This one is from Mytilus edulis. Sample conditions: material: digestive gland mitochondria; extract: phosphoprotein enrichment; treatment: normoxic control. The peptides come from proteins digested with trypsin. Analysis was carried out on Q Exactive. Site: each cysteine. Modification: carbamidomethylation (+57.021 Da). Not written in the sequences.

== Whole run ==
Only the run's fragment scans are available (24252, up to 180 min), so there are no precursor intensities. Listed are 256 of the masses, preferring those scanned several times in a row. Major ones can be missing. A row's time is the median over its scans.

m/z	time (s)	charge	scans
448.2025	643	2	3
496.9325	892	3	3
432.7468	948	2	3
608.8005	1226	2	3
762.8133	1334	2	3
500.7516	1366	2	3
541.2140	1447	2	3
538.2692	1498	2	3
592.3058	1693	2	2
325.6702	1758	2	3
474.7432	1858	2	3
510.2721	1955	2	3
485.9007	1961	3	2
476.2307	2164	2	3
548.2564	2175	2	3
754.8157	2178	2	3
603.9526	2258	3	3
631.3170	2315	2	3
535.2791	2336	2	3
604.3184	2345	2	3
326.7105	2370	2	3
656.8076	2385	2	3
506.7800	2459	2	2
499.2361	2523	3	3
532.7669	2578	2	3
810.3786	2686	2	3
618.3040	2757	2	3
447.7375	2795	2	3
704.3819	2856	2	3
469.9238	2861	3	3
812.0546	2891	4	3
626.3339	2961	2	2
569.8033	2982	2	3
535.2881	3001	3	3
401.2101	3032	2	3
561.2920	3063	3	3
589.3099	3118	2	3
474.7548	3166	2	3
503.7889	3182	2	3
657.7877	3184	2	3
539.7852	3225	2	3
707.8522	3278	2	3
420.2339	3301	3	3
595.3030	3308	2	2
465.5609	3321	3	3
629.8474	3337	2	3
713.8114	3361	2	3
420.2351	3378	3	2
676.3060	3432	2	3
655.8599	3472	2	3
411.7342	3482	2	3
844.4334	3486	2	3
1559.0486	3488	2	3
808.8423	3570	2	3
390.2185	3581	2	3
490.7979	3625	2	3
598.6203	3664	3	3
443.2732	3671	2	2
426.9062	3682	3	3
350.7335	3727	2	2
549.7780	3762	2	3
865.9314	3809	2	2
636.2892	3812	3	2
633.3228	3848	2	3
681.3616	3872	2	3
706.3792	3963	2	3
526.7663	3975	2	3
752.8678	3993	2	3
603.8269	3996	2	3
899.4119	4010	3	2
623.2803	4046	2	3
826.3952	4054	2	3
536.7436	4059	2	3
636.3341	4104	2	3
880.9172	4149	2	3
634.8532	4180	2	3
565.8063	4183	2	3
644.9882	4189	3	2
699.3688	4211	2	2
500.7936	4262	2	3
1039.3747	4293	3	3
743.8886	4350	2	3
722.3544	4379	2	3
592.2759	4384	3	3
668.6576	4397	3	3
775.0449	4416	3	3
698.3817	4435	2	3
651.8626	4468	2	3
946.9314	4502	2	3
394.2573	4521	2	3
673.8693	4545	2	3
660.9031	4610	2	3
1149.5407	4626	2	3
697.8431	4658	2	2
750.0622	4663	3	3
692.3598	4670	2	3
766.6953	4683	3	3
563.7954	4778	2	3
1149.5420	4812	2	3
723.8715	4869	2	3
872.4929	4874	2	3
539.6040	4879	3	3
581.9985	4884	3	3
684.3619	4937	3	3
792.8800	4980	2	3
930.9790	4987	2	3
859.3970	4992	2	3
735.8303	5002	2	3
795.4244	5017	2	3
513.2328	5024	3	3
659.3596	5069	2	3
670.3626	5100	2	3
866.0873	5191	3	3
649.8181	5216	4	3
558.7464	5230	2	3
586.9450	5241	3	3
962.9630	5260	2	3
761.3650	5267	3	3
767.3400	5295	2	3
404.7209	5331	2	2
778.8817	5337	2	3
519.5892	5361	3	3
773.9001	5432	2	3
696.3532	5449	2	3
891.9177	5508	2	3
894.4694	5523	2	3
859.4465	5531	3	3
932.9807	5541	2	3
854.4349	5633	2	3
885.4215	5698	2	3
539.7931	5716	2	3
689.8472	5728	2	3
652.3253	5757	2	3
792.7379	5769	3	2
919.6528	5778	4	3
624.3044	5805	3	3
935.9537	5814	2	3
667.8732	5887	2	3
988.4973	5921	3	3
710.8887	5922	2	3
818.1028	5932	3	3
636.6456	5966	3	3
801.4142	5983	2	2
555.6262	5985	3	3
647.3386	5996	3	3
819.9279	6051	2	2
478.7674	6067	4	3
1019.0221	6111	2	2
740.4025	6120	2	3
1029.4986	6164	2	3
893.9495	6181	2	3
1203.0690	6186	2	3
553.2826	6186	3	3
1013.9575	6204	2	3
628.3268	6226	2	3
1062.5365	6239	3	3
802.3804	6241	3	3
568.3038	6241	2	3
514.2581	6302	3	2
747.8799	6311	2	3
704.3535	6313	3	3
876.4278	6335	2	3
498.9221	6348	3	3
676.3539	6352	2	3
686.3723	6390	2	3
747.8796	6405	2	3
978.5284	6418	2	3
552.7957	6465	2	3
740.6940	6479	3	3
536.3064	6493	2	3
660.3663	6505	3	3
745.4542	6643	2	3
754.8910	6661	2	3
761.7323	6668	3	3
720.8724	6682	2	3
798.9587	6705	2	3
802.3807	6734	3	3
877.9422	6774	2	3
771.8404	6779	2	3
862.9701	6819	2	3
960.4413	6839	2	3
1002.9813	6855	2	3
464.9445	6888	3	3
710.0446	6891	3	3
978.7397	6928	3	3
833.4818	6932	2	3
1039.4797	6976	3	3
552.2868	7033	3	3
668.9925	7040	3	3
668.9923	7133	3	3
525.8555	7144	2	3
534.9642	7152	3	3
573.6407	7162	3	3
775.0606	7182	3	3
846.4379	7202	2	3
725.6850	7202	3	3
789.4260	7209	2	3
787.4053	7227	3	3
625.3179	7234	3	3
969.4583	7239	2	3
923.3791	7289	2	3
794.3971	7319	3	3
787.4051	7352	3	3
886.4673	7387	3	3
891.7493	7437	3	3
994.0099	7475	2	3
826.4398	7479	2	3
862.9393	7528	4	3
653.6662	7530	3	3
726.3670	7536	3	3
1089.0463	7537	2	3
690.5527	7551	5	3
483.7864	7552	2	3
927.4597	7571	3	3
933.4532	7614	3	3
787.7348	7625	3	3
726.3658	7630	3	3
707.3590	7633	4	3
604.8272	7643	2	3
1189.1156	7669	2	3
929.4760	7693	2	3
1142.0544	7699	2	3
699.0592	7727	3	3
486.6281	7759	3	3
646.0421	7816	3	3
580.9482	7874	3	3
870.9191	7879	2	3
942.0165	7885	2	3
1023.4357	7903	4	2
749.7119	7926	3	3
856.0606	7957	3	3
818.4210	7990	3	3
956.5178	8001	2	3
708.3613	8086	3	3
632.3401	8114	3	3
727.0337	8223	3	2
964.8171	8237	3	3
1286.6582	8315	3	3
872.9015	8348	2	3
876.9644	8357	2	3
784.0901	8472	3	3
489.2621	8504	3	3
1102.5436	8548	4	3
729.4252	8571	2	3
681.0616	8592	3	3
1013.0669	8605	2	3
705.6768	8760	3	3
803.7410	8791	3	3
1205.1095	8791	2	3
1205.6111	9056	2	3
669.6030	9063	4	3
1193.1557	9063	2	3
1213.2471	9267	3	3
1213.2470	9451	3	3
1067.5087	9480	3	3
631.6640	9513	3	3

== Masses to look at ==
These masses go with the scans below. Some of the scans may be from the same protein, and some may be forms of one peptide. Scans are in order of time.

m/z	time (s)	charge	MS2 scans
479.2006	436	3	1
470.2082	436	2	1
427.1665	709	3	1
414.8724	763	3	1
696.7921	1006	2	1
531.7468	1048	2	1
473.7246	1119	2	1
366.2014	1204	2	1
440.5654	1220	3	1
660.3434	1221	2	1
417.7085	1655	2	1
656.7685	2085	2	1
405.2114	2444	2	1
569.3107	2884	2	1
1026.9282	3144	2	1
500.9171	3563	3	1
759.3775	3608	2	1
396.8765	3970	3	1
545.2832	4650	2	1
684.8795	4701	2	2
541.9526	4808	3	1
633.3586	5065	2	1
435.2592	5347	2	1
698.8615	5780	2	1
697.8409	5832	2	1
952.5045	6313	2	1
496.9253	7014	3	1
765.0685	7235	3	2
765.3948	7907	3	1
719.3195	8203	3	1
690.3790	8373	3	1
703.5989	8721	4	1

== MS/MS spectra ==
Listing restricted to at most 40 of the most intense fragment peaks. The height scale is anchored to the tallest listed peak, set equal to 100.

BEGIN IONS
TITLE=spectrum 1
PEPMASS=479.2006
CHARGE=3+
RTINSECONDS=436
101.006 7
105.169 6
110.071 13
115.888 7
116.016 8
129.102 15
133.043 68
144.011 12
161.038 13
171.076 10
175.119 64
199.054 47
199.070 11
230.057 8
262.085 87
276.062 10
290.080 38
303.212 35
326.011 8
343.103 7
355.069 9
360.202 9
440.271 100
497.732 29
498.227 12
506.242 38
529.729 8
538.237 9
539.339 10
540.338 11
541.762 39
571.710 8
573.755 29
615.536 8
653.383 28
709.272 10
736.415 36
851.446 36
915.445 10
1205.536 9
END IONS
Shortlist:
1. CEACDM[Oxidation]NVHKR, probability 0.99
Source protein: protein kinase C (MEDL_52738, A0A8S3U3G8)
Explained peaks: 175.119 [y1], 303.212 [y2], 440.271 [y3], 539.339 [y4], 653.383 [y5], 915.445 [y7], 538.237 [y8++], 573.755 [y9++], 290.080 [b2], 736.415 [y6-CH4SO], 851.446 [y7-CH4SO], 506.242 [y8-CH4SO++], 529.729 [y8-NH3++], 541.762 [y9-CH4SO++], 343.103 [b3-H2O], 133.043 [a1], 262.085 [a2], 276.062 [internal CD], 110.071 [H immonium]

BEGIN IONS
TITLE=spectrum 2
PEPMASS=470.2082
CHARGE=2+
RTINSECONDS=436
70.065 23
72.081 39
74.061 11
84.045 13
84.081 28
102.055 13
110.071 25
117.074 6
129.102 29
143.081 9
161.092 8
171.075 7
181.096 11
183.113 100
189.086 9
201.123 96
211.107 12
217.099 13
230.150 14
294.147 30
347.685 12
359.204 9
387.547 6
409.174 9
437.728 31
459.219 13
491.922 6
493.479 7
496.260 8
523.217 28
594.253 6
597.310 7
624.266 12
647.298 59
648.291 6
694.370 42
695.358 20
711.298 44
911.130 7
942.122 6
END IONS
Shortlist:
1. EVSTNDM[Oxidation]K, probability 0.99
Source protein: Small ribosomal subunit protein eS1 (MEDL_26476, A0A8S3S1Z5)
Explained peaks: 294.147 [y2], 409.174 [y3], 523.217 [y4], 624.266 [y5], 711.298 [y6], 129.102 [y1-H2O], 230.150 [y2-CH4SO], 459.219 [y4-CH4SO], 647.298 [y6-CH4SO], 211.107 [b2-H2O], 102.055 [a1], 201.123 [a2], 72.081 [V immonium], 74.061 [T immonium], 84.045 [E-H2O immonium], 84.081 [K-NH3 immonium]

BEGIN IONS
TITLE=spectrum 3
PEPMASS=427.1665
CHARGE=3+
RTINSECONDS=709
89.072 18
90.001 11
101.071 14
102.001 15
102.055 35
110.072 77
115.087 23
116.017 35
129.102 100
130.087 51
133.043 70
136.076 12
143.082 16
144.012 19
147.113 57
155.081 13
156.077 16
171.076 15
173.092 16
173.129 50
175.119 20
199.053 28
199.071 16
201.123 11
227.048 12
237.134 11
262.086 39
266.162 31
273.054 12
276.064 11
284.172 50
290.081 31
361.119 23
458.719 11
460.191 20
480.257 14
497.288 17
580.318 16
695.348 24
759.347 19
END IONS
Relative to scan 1, the neutral mass is about 156.10 Da lighter. The peaks in common include scan 1's b2. Moved by the same mass, divided by the ion's charge: that scan's y2 to 147.113 (y1 here), y3 to 284.172 (y2 here), y5 to 497.288 (y4 here), y7 to 759.347 (y6 here), y8++ to 460.191 (y7++ here).
Shortlist:
1. CEACDM[Oxidation]NVHK, probability 0.99
Source protein: protein kinase C (MEDL_52738, A0A8S3U3G8)
Explained peaks: 147.113 [y1], 284.172 [y2], 497.288 [y4], 759.347 [y6], 460.191 [y7++], 290.081 [b2], 361.119 [b3], 129.102 [y1-H2O], 130.087 [y1-NH3], 266.162 [y2-H2O], 480.257 [y4-NH3], 580.318 [y5-CH4SO], 695.348 [y6-CH4SO], 133.043 [a1], 262.086 [a2], 237.134 [internal VH], 276.064 [internal CD], 102.055 [E immonium], 110.072 [H immonium]

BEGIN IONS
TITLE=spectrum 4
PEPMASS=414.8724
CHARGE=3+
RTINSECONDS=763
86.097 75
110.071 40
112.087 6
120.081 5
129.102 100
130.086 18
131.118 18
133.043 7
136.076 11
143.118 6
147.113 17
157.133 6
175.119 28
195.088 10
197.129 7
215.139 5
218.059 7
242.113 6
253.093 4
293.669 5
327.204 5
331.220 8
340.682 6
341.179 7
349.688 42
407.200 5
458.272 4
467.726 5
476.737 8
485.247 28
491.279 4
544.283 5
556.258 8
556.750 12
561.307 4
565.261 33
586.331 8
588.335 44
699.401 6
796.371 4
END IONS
Shortlist:
1. LCGVDHTERR, probability 0.99
Source protein: protein kinase C (MEDL_52738, A0A8S3U3G8)
Explained peaks: 175.119 [y1], 331.220 [y2], 561.307 [y4], 349.688 [y5++], 407.200 [y6++], 485.247 [y8++], 565.261 [y9++], 544.283 [y4-NH3], 340.682 [y5-H2O++], 341.179 [y5-NH3++], 796.371 [y6-NH3], 476.737 [y8-NH3++], 556.258 [y9-H2O++], 556.750 [y9-NH3++], 218.059 [internal CG], 253.093 [internal DH], 86.097 [L/I immonium], 110.071 [H immonium], 112.087 [R-NH3 immonium], 133.043 [C(cam) immonium]

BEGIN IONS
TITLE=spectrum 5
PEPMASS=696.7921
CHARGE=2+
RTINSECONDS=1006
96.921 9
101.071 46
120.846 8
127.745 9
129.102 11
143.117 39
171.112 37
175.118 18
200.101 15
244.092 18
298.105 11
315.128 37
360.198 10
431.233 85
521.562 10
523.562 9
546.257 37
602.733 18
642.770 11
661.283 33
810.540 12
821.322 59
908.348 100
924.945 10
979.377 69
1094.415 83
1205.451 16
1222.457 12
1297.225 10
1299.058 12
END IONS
Shortlist:
1. VAQDASCDDAGQR, probability 0.99
Source protein: protein kinase C (MEDL_14788, A0A8S3QU17)
Explained peaks: 175.118 [y1], 360.198 [y3], 431.233 [y4], 546.257 [y5], 661.283 [y6], 821.322 [y7], 908.348 [y8], 979.377 [y9], 1094.415 [y10], 1222.457 [y11], 171.112 [b2], 1205.451 [y11-NH3], 602.733 [y11-H2O++], 143.117 [a2], 200.101 [internal AQ], 244.092 [internal QD], 315.128 [internal AQD], 101.071 [Q immonium]

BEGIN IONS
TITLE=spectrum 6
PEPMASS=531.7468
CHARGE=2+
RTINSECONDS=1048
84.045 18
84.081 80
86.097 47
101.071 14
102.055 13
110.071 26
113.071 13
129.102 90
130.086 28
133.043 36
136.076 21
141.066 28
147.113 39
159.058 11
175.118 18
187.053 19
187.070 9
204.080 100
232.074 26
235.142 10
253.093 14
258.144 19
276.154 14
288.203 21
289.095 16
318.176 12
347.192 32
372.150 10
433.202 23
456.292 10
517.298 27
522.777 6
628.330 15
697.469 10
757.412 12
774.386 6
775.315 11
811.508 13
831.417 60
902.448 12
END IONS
Shortlist: no confident match

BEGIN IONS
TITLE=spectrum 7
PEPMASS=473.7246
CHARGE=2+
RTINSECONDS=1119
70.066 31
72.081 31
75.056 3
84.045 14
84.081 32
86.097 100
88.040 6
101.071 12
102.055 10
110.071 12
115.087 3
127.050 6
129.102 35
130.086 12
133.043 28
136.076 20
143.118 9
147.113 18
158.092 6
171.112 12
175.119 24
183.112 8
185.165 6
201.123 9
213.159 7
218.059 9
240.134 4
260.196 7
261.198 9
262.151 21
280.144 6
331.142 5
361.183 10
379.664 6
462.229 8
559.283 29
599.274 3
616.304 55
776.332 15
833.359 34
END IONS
Shortlist:
1. LGCGPTGER, probability 0.99
Source protein: protein kinase C (MEDL_52738, A0A8S3U3G8)
Explained peaks: 175.119 [y1], 361.183 [y3], 462.229 [y4], 559.283 [y5], 280.144 [y5++], 616.304 [y6], 776.332 [y7], 833.359 [y8], 171.112 [b2], 331.142 [b3], 158.092 [y1-NH3], 599.274 [y6-NH3], 379.664 [y7-H2O++], 143.118 [a2], 218.059 [internal GC], 70.066 [P immonium], 84.045 [E-H2O immonium], 86.097 [L/I immonium], 102.055 [E immonium], 133.043 [C(cam) immonium]

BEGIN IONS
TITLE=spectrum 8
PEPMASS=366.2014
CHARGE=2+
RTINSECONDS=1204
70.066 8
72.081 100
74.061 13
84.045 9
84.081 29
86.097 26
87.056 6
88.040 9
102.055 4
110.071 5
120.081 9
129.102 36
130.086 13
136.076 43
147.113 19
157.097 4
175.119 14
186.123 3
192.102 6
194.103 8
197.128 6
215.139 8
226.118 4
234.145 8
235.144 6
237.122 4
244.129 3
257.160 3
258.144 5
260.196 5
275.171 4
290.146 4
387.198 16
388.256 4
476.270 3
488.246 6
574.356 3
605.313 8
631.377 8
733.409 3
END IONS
Shortlist: none found

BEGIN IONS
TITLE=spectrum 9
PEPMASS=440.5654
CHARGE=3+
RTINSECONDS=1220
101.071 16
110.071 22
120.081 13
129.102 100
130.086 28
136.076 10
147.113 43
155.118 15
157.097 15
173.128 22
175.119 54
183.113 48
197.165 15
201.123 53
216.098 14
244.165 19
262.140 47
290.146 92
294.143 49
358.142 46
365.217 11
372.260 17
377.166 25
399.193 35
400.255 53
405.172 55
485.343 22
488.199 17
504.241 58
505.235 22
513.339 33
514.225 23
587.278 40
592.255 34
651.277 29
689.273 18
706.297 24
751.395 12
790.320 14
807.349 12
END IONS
Shortlist:
1. KLSAITNSQDDK, probability 0.99
Source protein: protein-glutamine gamma-glutamyltransferase (MEDL_66631, A0A8S3VN96)
Explained peaks: 147.113 [y1], 262.140 [y2], 377.166 [y3], 592.255 [y5], 706.297 [y6], 807.349 [y7], 400.255 [b4], 513.339 [b5], 129.102 [y1-H2O], 130.086 [y1-NH3], 488.199 [y4-NH3], 689.273 [y6-NH3], 790.320 [y7-NH3], 372.260 [a4], 485.343 [a5], 101.071 [Q immonium]

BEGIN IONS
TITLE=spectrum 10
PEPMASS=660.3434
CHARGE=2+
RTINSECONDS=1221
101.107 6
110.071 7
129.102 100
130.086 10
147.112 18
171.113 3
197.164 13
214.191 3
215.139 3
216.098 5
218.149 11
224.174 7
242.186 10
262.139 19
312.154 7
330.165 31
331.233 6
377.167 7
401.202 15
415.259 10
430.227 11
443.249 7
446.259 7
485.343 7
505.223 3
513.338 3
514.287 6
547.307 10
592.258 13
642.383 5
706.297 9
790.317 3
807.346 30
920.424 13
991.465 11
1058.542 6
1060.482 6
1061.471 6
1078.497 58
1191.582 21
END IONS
The same neutral mass as scan 9, in a different charge state and at about the same time. Recurring here: scan 9's b5, y1, y2, y3, y5, y6 and y7.
Shortlist:
1. KLSAITNSQDDK, probability 0.99
Source protein: protein-glutamine gamma-glutamyltransferase (MEDL_66631, A0A8S3VN96)
Explained peaks: 147.112 [y1], 262.139 [y2], 377.167 [y3], 505.223 [y4], 592.258 [y5], 706.297 [y6], 807.346 [y7], 920.424 [y8], 991.465 [y9], 1078.497 [y10], 1191.582 [y11], 242.186 [b2], 513.338 [b5], 1058.542 [b10], 129.102 [y1-H2O], 130.086 [y1-NH3], 790.317 [y7-NH3], 1060.482 [y10-H2O], 1061.471 [y10-NH3], 224.174 [b2-H2O], 101.107 [a1], 214.191 [a2], 485.343 [a5], 215.139 [internal IT], 216.098 [internal TN]

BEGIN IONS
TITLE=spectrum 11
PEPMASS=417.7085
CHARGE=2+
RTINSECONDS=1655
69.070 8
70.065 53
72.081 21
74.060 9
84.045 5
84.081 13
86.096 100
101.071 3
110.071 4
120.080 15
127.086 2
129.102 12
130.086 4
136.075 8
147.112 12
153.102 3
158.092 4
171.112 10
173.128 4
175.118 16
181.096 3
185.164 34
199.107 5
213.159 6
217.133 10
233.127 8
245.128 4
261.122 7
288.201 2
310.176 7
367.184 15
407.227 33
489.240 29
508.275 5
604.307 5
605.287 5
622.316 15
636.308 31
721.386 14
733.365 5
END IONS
Shortlist:
1. TPFAQDR, probability 0.99
Source protein: Anion exchange protein (MEDL_56177, A0A8S3UE37)
Explained peaks: 175.118 [y1], 489.240 [y4], 636.308 [y5], 733.365 [y6], 367.184 [y6++], 199.107 [b2], 158.092 [y1-NH3], 181.096 [b2-H2O], 74.060 [a1], 171.112 [a2], 70.065 [P immonium], 84.045 [Q-NH3 immonium], 101.071 [Q immonium], 120.080 [F immonium]

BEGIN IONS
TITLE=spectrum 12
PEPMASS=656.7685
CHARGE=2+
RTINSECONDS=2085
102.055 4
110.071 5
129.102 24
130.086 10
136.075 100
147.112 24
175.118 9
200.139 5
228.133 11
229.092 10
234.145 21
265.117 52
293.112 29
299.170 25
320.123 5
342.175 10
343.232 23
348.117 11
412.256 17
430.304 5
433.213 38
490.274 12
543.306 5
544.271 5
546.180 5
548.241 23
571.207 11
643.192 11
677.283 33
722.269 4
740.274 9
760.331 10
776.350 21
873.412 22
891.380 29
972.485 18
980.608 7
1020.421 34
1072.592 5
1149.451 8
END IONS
Shortlist:
1. YEEDVEDSGNR, probability 0.99
Source protein: Anion exchange protein (MEDL_56177, A0A8S3UE37)
Explained peaks: 175.118 [y1], 433.213 [y4], 548.241 [y5], 677.283 [y6], 776.350 [y7], 891.380 [y8], 1020.421 [y9], 1149.451 [y10], 293.112 [b2], 265.117 [a2], 102.055 [E immonium], 136.075 [Y immonium]
Apparently also in the isolation window: NNIVIQNDNNR, charge 2, m/z 657.33; its peaks: 229.092 [b2], 342.175 [b3], 760.331 [y6], 873.412 [y7], 972.485 [y8]

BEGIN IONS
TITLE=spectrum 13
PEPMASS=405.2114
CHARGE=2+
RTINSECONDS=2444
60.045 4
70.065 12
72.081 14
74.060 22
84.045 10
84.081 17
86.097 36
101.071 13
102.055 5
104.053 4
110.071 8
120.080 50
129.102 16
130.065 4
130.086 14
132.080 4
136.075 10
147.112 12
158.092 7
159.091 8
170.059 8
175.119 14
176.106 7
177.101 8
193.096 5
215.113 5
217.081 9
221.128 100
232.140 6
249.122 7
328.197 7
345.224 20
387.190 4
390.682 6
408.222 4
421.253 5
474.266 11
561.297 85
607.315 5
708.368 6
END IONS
Shortlist:
1. TFSEIGR, probability 0.99
Source protein: Anion exchange protein (MEDL_56177, A0A8S3UE37)
Explained peaks: 175.119 [y1], 232.140 [y2], 345.224 [y3], 474.266 [y4], 561.297 [y5], 708.368 [y6], 249.122 [b2], 158.092 [y1-NH3], 215.113 [y2-NH3], 328.197 [y3-NH3], 74.060 [a1], 221.128 [a2], 217.081 [internal SE], 60.045 [S immonium], 84.045 [E-H2O immonium], 86.097 [L/I immonium], 102.055 [E immonium], 120.080 [F immonium]

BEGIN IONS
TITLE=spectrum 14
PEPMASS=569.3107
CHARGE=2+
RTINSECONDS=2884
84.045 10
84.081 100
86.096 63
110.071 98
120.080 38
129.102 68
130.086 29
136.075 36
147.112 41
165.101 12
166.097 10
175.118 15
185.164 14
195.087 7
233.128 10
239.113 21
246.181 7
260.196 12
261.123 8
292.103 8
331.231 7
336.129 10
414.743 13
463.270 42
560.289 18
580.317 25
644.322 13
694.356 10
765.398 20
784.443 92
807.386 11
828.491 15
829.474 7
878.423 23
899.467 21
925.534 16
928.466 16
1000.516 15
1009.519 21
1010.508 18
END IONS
Shortlist:
1. KGTDELYAIK, probability 0.99
Source protein: protein kinase C (MEDL_52738, A0A8S3U3G8)
Explained peaks: 147.112 [y1], 260.196 [y2], 331.231 [y3], 1009.519 [y9], 644.322 [b6], 807.386 [b7], 878.423 [b8], 129.102 [y1-H2O], 130.086 [y1-NH3], 84.045 [E-H2O immonium], 84.081 [K-NH3 immonium], 86.096 [L/I immonium], 136.075 [Y immonium]

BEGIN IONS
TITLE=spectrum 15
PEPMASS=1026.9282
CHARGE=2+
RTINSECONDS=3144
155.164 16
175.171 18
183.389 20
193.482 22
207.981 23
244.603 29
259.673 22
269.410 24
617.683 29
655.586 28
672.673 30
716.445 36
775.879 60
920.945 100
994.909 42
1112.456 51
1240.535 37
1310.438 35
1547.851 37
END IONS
Shortlist:
1. EDVTGM[Oxidation]YKYEEGSNEER picked at isotope +1, probability 0.60
Source protein: protein-glutamine gamma-glutamyltransferase (MEDL_66631, A0A8S3VN96), if the peptide is right
Explained peaks: 1112.456 [y9], 1240.535 [y10]

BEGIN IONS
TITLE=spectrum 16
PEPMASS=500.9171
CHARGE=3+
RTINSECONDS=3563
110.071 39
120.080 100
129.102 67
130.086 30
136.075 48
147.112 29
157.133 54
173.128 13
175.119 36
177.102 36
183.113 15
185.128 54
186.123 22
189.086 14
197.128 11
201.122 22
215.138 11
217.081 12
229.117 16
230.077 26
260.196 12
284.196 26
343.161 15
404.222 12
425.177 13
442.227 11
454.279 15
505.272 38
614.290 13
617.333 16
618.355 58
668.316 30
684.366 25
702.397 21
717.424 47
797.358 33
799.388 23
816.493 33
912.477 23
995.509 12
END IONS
Shortlist:
1. LDNVM[Oxidation]LDTEGHIK, probability 0.99
Source protein: protein kinase C (MEDL_52738, A0A8S3U3G8)
Explained peaks: 147.112 [y1], 260.196 [y2], 454.279 [y4], 684.366 [y6], 799.388 [y7], 912.477 [y8], 229.117 [b2], 343.161 [b3], 442.227 [b4], 129.102 [y1-H2O], 130.086 [y1-NH3], 995.509 [y9-CH4SO], 201.122 [a2], 425.177 [internal TEGH], 110.071 [H immonium]
Apparently also in the isolation window: AIVVITATGR, charge 2, m/z 500.81; its peaks: 175.119 [y1], 185.128 [b2], 284.196 [b3], 404.222 [y4], 505.272 [y5], 618.355 [y6], 717.424 [y7], 816.493 [y8]

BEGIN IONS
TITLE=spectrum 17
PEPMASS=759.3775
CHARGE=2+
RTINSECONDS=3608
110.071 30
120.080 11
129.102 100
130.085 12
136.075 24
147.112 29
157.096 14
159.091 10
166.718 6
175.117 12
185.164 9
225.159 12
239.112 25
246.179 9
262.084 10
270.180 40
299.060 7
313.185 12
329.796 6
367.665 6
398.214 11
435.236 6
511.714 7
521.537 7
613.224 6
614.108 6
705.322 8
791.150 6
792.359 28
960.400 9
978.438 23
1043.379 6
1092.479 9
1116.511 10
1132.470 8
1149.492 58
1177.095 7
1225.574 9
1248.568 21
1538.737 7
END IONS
Shortlist:
1. GVLVGNWSGSYHGGK, probability 0.99
Source protein: protein-glutamine gamma-glutamyltransferase (MEDL_66631, A0A8S3VN96)
Explained peaks: 147.112 [y1], 398.214 [y4], 705.322 [y7], 792.359 [y8], 978.438 [y9], 1092.479 [y10], 1149.492 [y11], 1248.568 [y12], 157.096 [b2], 270.180 [b3], 130.085 [y1-NH3], 1132.470 [y11-NH3], 129.102 [a2], 110.071 [H immonium], 136.075 [Y immonium], 159.091 [W immonium]

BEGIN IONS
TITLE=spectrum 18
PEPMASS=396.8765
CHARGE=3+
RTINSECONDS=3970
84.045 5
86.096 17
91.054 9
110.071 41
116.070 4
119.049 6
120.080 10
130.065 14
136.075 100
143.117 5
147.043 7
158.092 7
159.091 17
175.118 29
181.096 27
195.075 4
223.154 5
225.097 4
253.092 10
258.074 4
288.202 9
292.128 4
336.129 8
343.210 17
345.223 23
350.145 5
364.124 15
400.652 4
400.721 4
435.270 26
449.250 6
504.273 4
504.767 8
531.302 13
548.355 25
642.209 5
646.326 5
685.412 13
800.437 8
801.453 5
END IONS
Shortlist:
1. YQPDHIFLR, probability 0.99
Source protein: Anion exchange protein (MEDL_56177, A0A8S3UE37)
Explained peaks: 175.118 [y1], 288.202 [y2], 435.270 [y3], 548.355 [y4], 685.412 [y5], 343.210 [y5++], 800.437 [y6], 400.721 [y6++], 449.250 [y7++], 292.128 [b2], 158.092 [y1-NH3], 504.273 [y8-H2O++], 504.767 [y8-NH3++], 225.097 [internal DH-CO], 253.092 [internal DH], 350.145 [internal PDH], 84.045 [Q-NH3 immonium], 86.096 [L/I immonium], 110.071 [H immonium], 120.080 [F immonium], 136.075 [Y immonium]

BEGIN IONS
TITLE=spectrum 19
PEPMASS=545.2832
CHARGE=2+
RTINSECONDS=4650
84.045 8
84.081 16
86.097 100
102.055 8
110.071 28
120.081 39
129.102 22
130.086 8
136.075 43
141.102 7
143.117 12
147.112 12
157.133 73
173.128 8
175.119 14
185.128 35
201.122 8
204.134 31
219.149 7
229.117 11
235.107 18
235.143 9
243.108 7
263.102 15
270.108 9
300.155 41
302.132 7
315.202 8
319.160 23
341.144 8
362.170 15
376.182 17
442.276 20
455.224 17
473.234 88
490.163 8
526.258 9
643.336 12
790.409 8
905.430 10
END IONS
Shortlist:
1. ALDFVAPGN[Deamidated]GK, probability 0.98
Source protein: Isocitrate dehydrogenase [NADP] (MEDL_67662, A0A8S3VHW6)
Explained peaks: 147.112 [y1], 204.134 [y2], 319.160 [y3], 376.182 [y4], 473.234 [y5], 643.336 [y7], 790.409 [y8], 905.430 [y9], 185.128 [b2], 300.155 [b3], 129.102 [y1-H2O], 130.086 [y1-NH3], 302.132 [y3-NH3], 157.133 [a2], 201.122 [internal LD-CO], 229.117 [internal LD], 235.107 [internal DF-CO], 263.102 [internal DF], 270.108 [internal PGN[Deamidated]], 341.144 [internal APGN[Deamidated]], 362.170 [internal DFV], 84.081 [K-NH3 immonium], 86.097 [L/I immonium], 120.081 [F immonium]

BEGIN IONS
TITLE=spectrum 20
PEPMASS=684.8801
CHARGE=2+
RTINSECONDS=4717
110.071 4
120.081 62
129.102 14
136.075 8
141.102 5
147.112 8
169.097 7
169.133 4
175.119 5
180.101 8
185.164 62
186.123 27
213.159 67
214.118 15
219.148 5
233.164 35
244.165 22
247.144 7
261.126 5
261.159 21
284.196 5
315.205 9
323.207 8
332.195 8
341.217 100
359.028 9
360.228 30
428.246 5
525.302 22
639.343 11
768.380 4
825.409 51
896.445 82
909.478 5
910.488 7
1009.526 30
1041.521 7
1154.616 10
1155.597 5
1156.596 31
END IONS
Shortlist:
1. LVFLAGENPSPPK, probability 0.99
Source protein: protein-glutamine gamma-glutamyltransferase (MEDL_66631, A0A8S3VN96)
Explained peaks: 147.112 [y1], 244.165 [y2], 341.217 [y3], 428.246 [y4], 525.302 [y5], 639.343 [y6], 768.380 [y7], 825.409 [y8], 896.445 [y9], 1009.526 [y10], 1156.596 [y11], 213.159 [b2], 360.228 [b3], 129.102 [y1-H2O], 323.207 [y3-H2O], 185.164 [a2], 219.148 [internal VF-CO], 233.164 [internal FL-CO], 247.144 [internal VF], 261.159 [internal FL], 332.195 [internal FLA], 120.081 [F immonium]

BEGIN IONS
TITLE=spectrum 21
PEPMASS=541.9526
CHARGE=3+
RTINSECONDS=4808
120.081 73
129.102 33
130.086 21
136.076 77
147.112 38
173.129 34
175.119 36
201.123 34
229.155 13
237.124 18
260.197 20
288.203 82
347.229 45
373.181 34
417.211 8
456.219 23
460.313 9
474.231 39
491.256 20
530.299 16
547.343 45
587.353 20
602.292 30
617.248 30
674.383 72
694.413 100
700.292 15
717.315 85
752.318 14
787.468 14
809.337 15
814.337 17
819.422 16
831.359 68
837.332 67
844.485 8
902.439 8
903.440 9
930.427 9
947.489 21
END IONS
Shortlist:
1. RSETQDNVFSLSLK, probability 0.90
Source protein: SH2 domain-containing protein (MEDL_60493, A0A8S3USY5)
Explained peaks: 147.112 [y1], 260.197 [y2], 347.229 [y3], 460.313 [y4], 547.343 [y5], 694.413 [y6], 373.181 [b3], 474.231 [b4], 602.292 [b5], 717.315 [b6], 831.359 [b7], 930.427 [b8], 129.102 [y1-H2O], 130.086 [y1-NH3], 456.219 [b4-H2O], 700.292 [b6-NH3], 814.337 [b7-NH3], 173.129 [internal SL-CO], 201.123 [internal SL], 120.081 [F immonium]

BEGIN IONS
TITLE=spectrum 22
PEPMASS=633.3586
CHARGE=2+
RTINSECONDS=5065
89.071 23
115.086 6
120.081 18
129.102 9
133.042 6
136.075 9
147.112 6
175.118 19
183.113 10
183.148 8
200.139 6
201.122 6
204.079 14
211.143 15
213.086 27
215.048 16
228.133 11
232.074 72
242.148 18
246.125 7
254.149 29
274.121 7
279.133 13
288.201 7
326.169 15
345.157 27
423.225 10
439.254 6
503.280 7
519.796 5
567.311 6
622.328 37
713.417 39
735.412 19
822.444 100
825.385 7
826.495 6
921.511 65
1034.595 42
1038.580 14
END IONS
Shortlist:
1. INPDIPLDIQK, probability 0.90
Source protein: SH2 domain-containing protein (MEDL_60493, A0A8S3USY5)
Explained peaks: 147.112 [y1], 503.280 [y4], 713.417 [y6], 826.495 [y7], 1038.580 [y9], 519.796 [y9++], 228.133 [b2], 129.102 [y1-H2O], 200.139 [a2]

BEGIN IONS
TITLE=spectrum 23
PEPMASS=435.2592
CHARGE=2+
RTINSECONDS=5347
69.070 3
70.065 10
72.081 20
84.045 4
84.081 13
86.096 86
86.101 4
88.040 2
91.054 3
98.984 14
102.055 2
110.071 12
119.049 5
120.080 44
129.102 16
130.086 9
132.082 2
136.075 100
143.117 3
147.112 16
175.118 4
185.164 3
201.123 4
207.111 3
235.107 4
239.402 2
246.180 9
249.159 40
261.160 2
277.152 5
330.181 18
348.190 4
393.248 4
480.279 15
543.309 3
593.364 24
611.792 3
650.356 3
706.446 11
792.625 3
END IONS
Shortlist:
1. YLLSFVK, probability 0.99
Source protein: Uncharacterized protein (MEDL_41533, A0A8S3T428)
Explained peaks: 147.112 [y1], 246.180 [y2], 393.248 [y3], 480.279 [y4], 593.364 [y5], 706.446 [y6], 277.152 [b2], 129.102 [y1-H2O], 130.086 [y1-NH3], 249.159 [a2], 201.123 [internal LS], 207.111 [internal SF-CO], 235.107 [internal SF], 330.181 [internal LSF-H2O], 348.190 [internal LSF], 72.081 [V immonium], 84.081 [K-NH3 immonium], 86.096 [L/I immonium], 120.080 [F immonium], 136.075 [Y immonium]

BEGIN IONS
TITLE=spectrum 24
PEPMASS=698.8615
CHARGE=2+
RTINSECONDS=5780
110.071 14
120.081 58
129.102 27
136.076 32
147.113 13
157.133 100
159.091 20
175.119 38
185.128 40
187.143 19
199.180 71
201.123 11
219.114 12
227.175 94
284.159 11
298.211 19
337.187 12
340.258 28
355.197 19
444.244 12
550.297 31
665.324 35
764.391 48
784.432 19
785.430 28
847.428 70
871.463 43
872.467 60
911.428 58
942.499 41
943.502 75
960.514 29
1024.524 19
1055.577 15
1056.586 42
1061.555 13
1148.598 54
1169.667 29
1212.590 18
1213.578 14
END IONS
Shortlist:
1. AISTIM[Oxidation]VDEVFR, probability 0.99
Source protein: Anion exchange protein (MEDL_56177, A0A8S3UE37)
Explained peaks: 175.119 [y1], 550.297 [y4], 665.324 [y5], 764.391 [y6], 911.428 [y7], 1212.590 [y10], 185.128 [b2], 847.428 [b8], 960.514 [y8-CH4SO], 1061.555 [y9-CH4SO], 1148.598 [y10-CH4SO], 355.197 [b4-H2O], 157.133 [a2], 120.081 [F immonium]
Apparently also in the isolation window: LIILASGGPGELVR, charge 2, m/z 697.93; its peaks: 227.175 [b2], 340.258 [b3], 784.432 [y8], 871.463 [y9], 942.499 [y10], 1055.577 [y11]

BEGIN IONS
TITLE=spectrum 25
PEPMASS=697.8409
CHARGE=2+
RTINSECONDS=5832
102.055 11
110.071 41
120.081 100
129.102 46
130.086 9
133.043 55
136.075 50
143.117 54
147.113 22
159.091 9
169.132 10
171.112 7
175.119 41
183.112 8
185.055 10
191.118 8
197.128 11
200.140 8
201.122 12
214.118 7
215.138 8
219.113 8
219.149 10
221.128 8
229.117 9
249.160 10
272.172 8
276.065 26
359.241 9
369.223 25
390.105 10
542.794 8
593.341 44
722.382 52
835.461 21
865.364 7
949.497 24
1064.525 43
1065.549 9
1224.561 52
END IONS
Shortlist:
1. AVCDNLESFALR, probability 0.99
Source protein: PLG (MEDL_60655, A0A8S3V2C5)
Explained peaks: 175.119 [y1], 359.241 [y3], 593.341 [y5], 722.382 [y6], 835.461 [y7], 949.497 [y8], 1064.525 [y9], 1224.561 [y10], 171.112 [b2], 143.117 [a2], 191.118 [internal FA-CO], 219.113 [internal FA], 276.065 [internal CD], 390.105 [internal CDN], 102.055 [E immonium], 120.081 [F immonium], 133.043 [C(cam) immonium]

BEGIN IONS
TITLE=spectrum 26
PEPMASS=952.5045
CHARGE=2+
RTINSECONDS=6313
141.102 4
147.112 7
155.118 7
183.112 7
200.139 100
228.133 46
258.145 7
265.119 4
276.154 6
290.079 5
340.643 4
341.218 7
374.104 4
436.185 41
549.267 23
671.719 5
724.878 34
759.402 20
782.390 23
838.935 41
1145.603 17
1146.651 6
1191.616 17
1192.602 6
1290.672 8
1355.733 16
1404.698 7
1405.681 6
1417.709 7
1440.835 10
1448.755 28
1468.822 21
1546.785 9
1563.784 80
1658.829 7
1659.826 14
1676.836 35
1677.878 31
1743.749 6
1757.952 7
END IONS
Shortlist:
1. NILN[Deamidated]GTVFREPILCEK, probability 0.99
Source protein: Isocitrate dehydrogenase [NADP] (MEDL_67662, A0A8S3VHW6)
Explained peaks: 147.112 [y1], 276.154 [y2], 436.185 [y3], 549.267 [y4], 759.402 [y6], 1191.616 [y9], 1290.672 [y10], 1448.755 [y12], 724.878 [y12++], 1563.784 [y13], 782.390 [y13++], 1676.836 [y14], 838.935 [y14++], 228.133 [b2], 341.218 [b3], 1145.603 [b10], 1355.733 [b12], 1468.822 [b13], 258.145 [y2-H2O], 1658.829 [y14-H2O], 1659.826 [y14-NH3], 200.139 [a2], 290.079 [internal CE]

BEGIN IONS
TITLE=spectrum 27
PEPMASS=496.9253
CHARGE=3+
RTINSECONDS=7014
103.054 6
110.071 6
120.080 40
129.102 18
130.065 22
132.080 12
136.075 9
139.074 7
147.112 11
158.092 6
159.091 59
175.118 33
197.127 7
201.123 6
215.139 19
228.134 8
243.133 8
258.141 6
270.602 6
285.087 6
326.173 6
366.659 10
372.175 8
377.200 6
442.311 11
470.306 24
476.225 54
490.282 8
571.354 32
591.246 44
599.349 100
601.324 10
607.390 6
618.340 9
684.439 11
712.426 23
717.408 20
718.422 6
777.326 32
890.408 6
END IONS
Shortlist:
1. RLSIEIWDWDR, probability 0.99
Source protein: protein kinase C (MEDL_52738, A0A8S3U3G8)
Explained peaks: 175.118 [y1], 476.225 [y3], 591.246 [y4], 777.326 [y5], 890.408 [y6], 470.306 [b4], 599.349 [b5], 712.426 [b6], 158.092 [y1-NH3], 442.311 [a4], 571.354 [a5], 684.439 [a6], 201.123 [internal LS], 215.139 [internal IE-CO], 243.133 [internal IE], 159.091 [W immonium]

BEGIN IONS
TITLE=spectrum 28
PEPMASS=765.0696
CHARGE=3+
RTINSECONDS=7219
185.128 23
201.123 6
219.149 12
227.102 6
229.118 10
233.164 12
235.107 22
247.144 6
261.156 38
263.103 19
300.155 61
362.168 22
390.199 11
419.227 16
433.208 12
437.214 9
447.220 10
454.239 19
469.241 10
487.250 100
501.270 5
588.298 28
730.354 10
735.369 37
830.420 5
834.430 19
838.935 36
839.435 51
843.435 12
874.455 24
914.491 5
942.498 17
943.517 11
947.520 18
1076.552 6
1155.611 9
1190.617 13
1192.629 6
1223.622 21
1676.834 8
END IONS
Compared with scan 19, this peptide measures about 1203.64 Da heavier. The peaks in common include that scan's b2 and b3. Shifted by that mass: scan 19's y5 to 1676.834 (y16 here).
Shortlist:
1. ALDFVAPGNGKFELVFTPEGGK, probability 0.99
Source protein: Isocitrate dehydrogenase [NADP] (MEDL_67662, A0A8S3VHW6)
Explained peaks: 261.156 [y3], 390.199 [y4], 487.250 [y5], 588.298 [y6], 735.369 [y7], 834.430 [y8], 947.520 [y9], 1076.552 [y10], 1223.622 [y11], 1676.834 [y16], 838.935 [y16++], 874.455 [y17++], 185.128 [b2], 300.155 [b3], 447.220 [b4], 469.241 [y5-H2O], 830.420 [y16-NH3++], 419.227 [a4], 201.123 [internal LD-CO], 219.149 [internal FV-CO], 227.102 [internal PE], 229.118 [internal LD], 235.107 [internal DF-CO], 247.144 [internal FV], 263.103 [internal DF], 362.168 [internal DFV], 433.208 [internal DFVA], 454.239 [internal PGNGK], 839.435 [y16++ M+1]

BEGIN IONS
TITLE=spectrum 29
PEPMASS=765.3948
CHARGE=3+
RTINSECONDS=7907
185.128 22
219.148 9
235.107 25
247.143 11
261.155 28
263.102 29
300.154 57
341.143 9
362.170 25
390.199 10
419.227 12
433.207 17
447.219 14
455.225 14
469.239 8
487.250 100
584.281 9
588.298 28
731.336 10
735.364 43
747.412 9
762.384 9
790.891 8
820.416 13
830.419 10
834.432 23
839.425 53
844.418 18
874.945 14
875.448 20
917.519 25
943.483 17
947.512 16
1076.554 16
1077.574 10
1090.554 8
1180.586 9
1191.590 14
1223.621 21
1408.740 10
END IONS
Against scan 28, the neutral mass is about 0.98 Da heavier. Recurring here: that scan's y4, y5, y6, y7, y8, y9, y10 and y11. Shifted by that mass, divided by the ion's charge: scan 28's y16++ to 839.425, y17++ to 874.945.
Shortlist:
1. ALDFVAPGN[Deamidated]GKFELVFTPEGGK, probability 0.98
Source protein: Isocitrate dehydrogenase [NADP] (MEDL_67662, A0A8S3VHW6)
Explained peaks: 261.155 [y3], 390.199 [y4], 487.250 [y5], 588.298 [y6], 735.364 [y7], 834.432 [y8], 947.512 [y9], 1076.554 [y10], 1223.621 [y11], 1408.740 [y13], 762.384 [y14++], 790.891 [y15++], 839.425 [y16++], 874.945 [y17++], 185.128 [b2], 300.154 [b3], 447.219 [b4], 469.239 [y5-H2O], 830.419 [y16-H2O++], 419.227 [a4], 219.148 [internal FV-CO], 235.107 [internal DF-CO], 247.143 [internal FV], 263.102 [internal DF], 341.143 [internal APGN[Deamidated]], 362.170 [internal DFV], 433.207 [internal DFVA], 455.225 [internal PGN[Deamidated]GK], 875.448 [y17++ M+1]

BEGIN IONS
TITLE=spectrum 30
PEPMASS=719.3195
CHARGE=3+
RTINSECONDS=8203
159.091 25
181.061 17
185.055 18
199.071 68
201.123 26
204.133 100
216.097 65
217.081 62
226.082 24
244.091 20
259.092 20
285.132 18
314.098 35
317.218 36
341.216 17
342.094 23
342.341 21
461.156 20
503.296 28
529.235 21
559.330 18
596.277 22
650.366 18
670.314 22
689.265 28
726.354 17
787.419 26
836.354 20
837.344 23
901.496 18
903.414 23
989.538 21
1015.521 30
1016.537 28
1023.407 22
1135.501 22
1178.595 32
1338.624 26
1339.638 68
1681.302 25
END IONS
Shortlist: not identified

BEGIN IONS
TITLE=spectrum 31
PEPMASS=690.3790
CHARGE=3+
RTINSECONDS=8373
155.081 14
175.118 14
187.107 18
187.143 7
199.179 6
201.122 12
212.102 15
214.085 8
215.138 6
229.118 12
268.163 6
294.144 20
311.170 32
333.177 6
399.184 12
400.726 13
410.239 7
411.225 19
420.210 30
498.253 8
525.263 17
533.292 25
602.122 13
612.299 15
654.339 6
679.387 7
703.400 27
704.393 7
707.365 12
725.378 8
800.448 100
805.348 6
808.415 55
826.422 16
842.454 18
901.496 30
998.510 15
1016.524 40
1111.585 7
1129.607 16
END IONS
Shortlist:
1. NPVVDSLTIIDTPGILSGEK picked at isotope +1, probability 0.99
Source protein: EHD1 (MEDL_68841, A0A8S3VHX9)
Explained peaks: 333.177 [y3], 420.210 [y4], 533.292 [y5], 703.400 [y7], 800.448 [y8], 400.726 [y8++], 901.496 [y9], 1016.524 [y10], 1129.607 [y11], 212.102 [b2], 311.170 [b3], 410.239 [b4], 525.263 [b5], 612.299 [b6], 725.378 [b7], 826.422 [b8], 998.510 [y10-H2O], 1111.585 [y11-H2O], 294.144 [b3-NH3], 707.365 [b7-H2O], 808.415 [b8-H2O], 155.081 [internal PG], 187.143 [internal LT-CO], 201.122 [internal SL], 215.138 [internal LT], 229.118 [internal ID], 268.163 [internal PGI], 411.225 [internal PVVD], 498.253 [internal PVVDS]

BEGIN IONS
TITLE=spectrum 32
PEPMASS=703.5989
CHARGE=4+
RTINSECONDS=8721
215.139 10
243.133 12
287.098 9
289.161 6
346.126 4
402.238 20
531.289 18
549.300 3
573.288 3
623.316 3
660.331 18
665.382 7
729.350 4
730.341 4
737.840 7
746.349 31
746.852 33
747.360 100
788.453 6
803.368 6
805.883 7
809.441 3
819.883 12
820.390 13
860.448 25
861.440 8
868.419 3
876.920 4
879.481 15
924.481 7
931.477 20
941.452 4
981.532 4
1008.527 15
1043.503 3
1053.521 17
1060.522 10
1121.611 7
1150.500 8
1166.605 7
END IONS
Shortlist:
1. NVKPEHYLYTMDFLEAISEELNR, probability 0.99
Source protein: Isocitrate dehydrogenase [NADP] (MEDL_67662, A0A8S3VHW6)
Explained peaks: 289.161 [y2], 531.289 [y4], 660.331 [y5], 747.360 [y6], 860.448 [y7], 931.477 [y8], 1060.522 [y9], 868.419 [b7], 623.316 [b10++], 746.349 [b12++], 819.883 [b13++], 729.350 [y6-H2O], 730.341 [y6-NH3], 1043.503 [y9-NH3], 737.840 [b12-NH3++], 215.139 [internal LE-CO], 243.133 [internal LE], 346.126 [internal SEE], 803.368 [internal PEHYLY], 746.852 [b12++ M+1], 820.390 [b13++ M+1]

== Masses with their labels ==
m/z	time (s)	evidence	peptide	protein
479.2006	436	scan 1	CEACDM[Oxidation]NVHKR	protein kinase C (A0A8S3U3G8)
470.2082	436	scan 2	EVSTNDM[Oxidation]K	Small ribosomal subunit protein eS1 (A0A8S3S1Z5)
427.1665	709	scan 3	CEACDM[Oxidation]NVHK	protein kinase C (A0A8S3U3G8)
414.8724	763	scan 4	LCGVDHTERR	protein kinase C (A0A8S3U3G8)
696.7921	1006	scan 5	VAQDASCDDAGQR	protein kinase C (A0A8S3QU17)
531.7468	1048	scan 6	unknown	-
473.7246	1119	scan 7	LGCGPTGER	protein kinase C (A0A8S3U3G8)
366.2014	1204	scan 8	unknown	-
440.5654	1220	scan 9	KLSAITNSQDDK	protein-glutamine gamma-glutamyltransferase (A0A8S3VN96)
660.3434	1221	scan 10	KLSAITNSQDDK	protein-glutamine gamma-glutamyltransferase (A0A8S3VN96)
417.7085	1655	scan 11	TPFAQDR	Anion exchange protein (A0A8S3UE37)
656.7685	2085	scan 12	YEEDVEDSGNR	Anion exchange protein (A0A8S3UE37)
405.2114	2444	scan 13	TFSEIGR	Anion exchange protein (A0A8S3UE37)
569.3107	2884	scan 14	KGTDELYAIK	protein kinase C (A0A8S3U3G8)
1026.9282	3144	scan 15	EDVTGM[Oxidation]YKYEEGSNEER picked at isotope +1 (uncertain)	protein-glutamine gamma-glutamyltransferase (A0A8S3VN96), if the peptide is right
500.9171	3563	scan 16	LDNVM[Oxidation]LDTEGHIK	protein kinase C (A0A8S3U3G8)
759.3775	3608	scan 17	GVLVGNWSGSYHGGK	protein-glutamine gamma-glutamyltransferase (A0A8S3VN96)
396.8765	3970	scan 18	YQPDHIFLR	Anion exchange protein (A0A8S3UE37)
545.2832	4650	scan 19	ALDFVAPGN[Deamidated]GK	Isocitrate dehydrogenase [NADP] (A0A8S3VHW6)
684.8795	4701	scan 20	LVFLAGENPSPPK	protein-glutamine gamma-glutamyltransferase (A0A8S3VN96)
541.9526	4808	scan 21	RSETQDNVFSLSLK	SH2 domain-containing protein (A0A8S3USY5)
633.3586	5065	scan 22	INPDIPLDIQK	SH2 domain-containing protein (A0A8S3USY5)
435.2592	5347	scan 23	YLLSFVK	Uncharacterized protein (A0A8S3T428)
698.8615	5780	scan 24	AISTIM[Oxidation]VDEVFR	Anion exchange protein (A0A8S3UE37)
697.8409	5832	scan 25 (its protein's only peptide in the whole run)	AVCDNLESFALR	PLG (A0A8S3V2C5) (rests on one peptide)
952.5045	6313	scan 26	NILN[Deamidated]GTVFREPILCEK	Isocitrate dehydrogenase [NADP] (A0A8S3VHW6)
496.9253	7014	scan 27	RLSIEIWDWDR	protein kinase C (A0A8S3U3G8)
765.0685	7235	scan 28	ALDFVAPGNGKFELVFTPEGGK	Isocitrate dehydrogenase [NADP] (A0A8S3VHW6)
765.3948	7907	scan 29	ALDFVAPGN[Deamidated]GKFELVFTPEGGK	Isocitrate dehydrogenase [NADP] (A0A8S3VHW6)
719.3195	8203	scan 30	unknown	-
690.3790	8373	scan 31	NPVVDSLTIIDTPGILSGEK picked at isotope +1	EHD1 (A0A8S3VHX9)
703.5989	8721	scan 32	NVKPEHYLYTMDFLEAISEELNR	Isocitrate dehydrogenase [NADP] (A0A8S3VHW6)

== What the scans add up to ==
- Scans 1, 3, 4, 7, 14, 16 and 27: 7 peptides of protein kinase C (MEDL_52738, A0A8S3U3G8). These scans cover residues 47-57, 65-74, 154-164, 270-279, 412-424 and 528-536 of its 607 residues.
- Scans 9, 10, 17 and 20: 3 peptides of protein-glutamine gamma-glutamyltransferase (MEDL_66631, A0A8S3VN96). These scans cover residues 190-202 and 322-348 of its 798 residues. Scan 15 may belong here too.
- Scans 11, 12, 13, 18 and 24: 5 peptides of Anion exchange protein (MEDL_56177, A0A8S3UE37). These scans cover residues 117-127, 220-226, 352-363, 954-962 and 1079-1085 of its 1140 residues.
- Scans 19, 26, 28, 29 and 32: 4 peptides of Isocitrate dehydrogenase [NADP] (MEDL_67662, A0A8S3VHW6). These scans cover residues 139-154, 179-200 and 422-444 of its 448 residues.
- Scans 21 and 22: 2 peptides of SH2 domain-containing protein (MEDL_60493, A0A8S3USY5). These scans cover residues 491-501 and 528-541 of its 601 residues.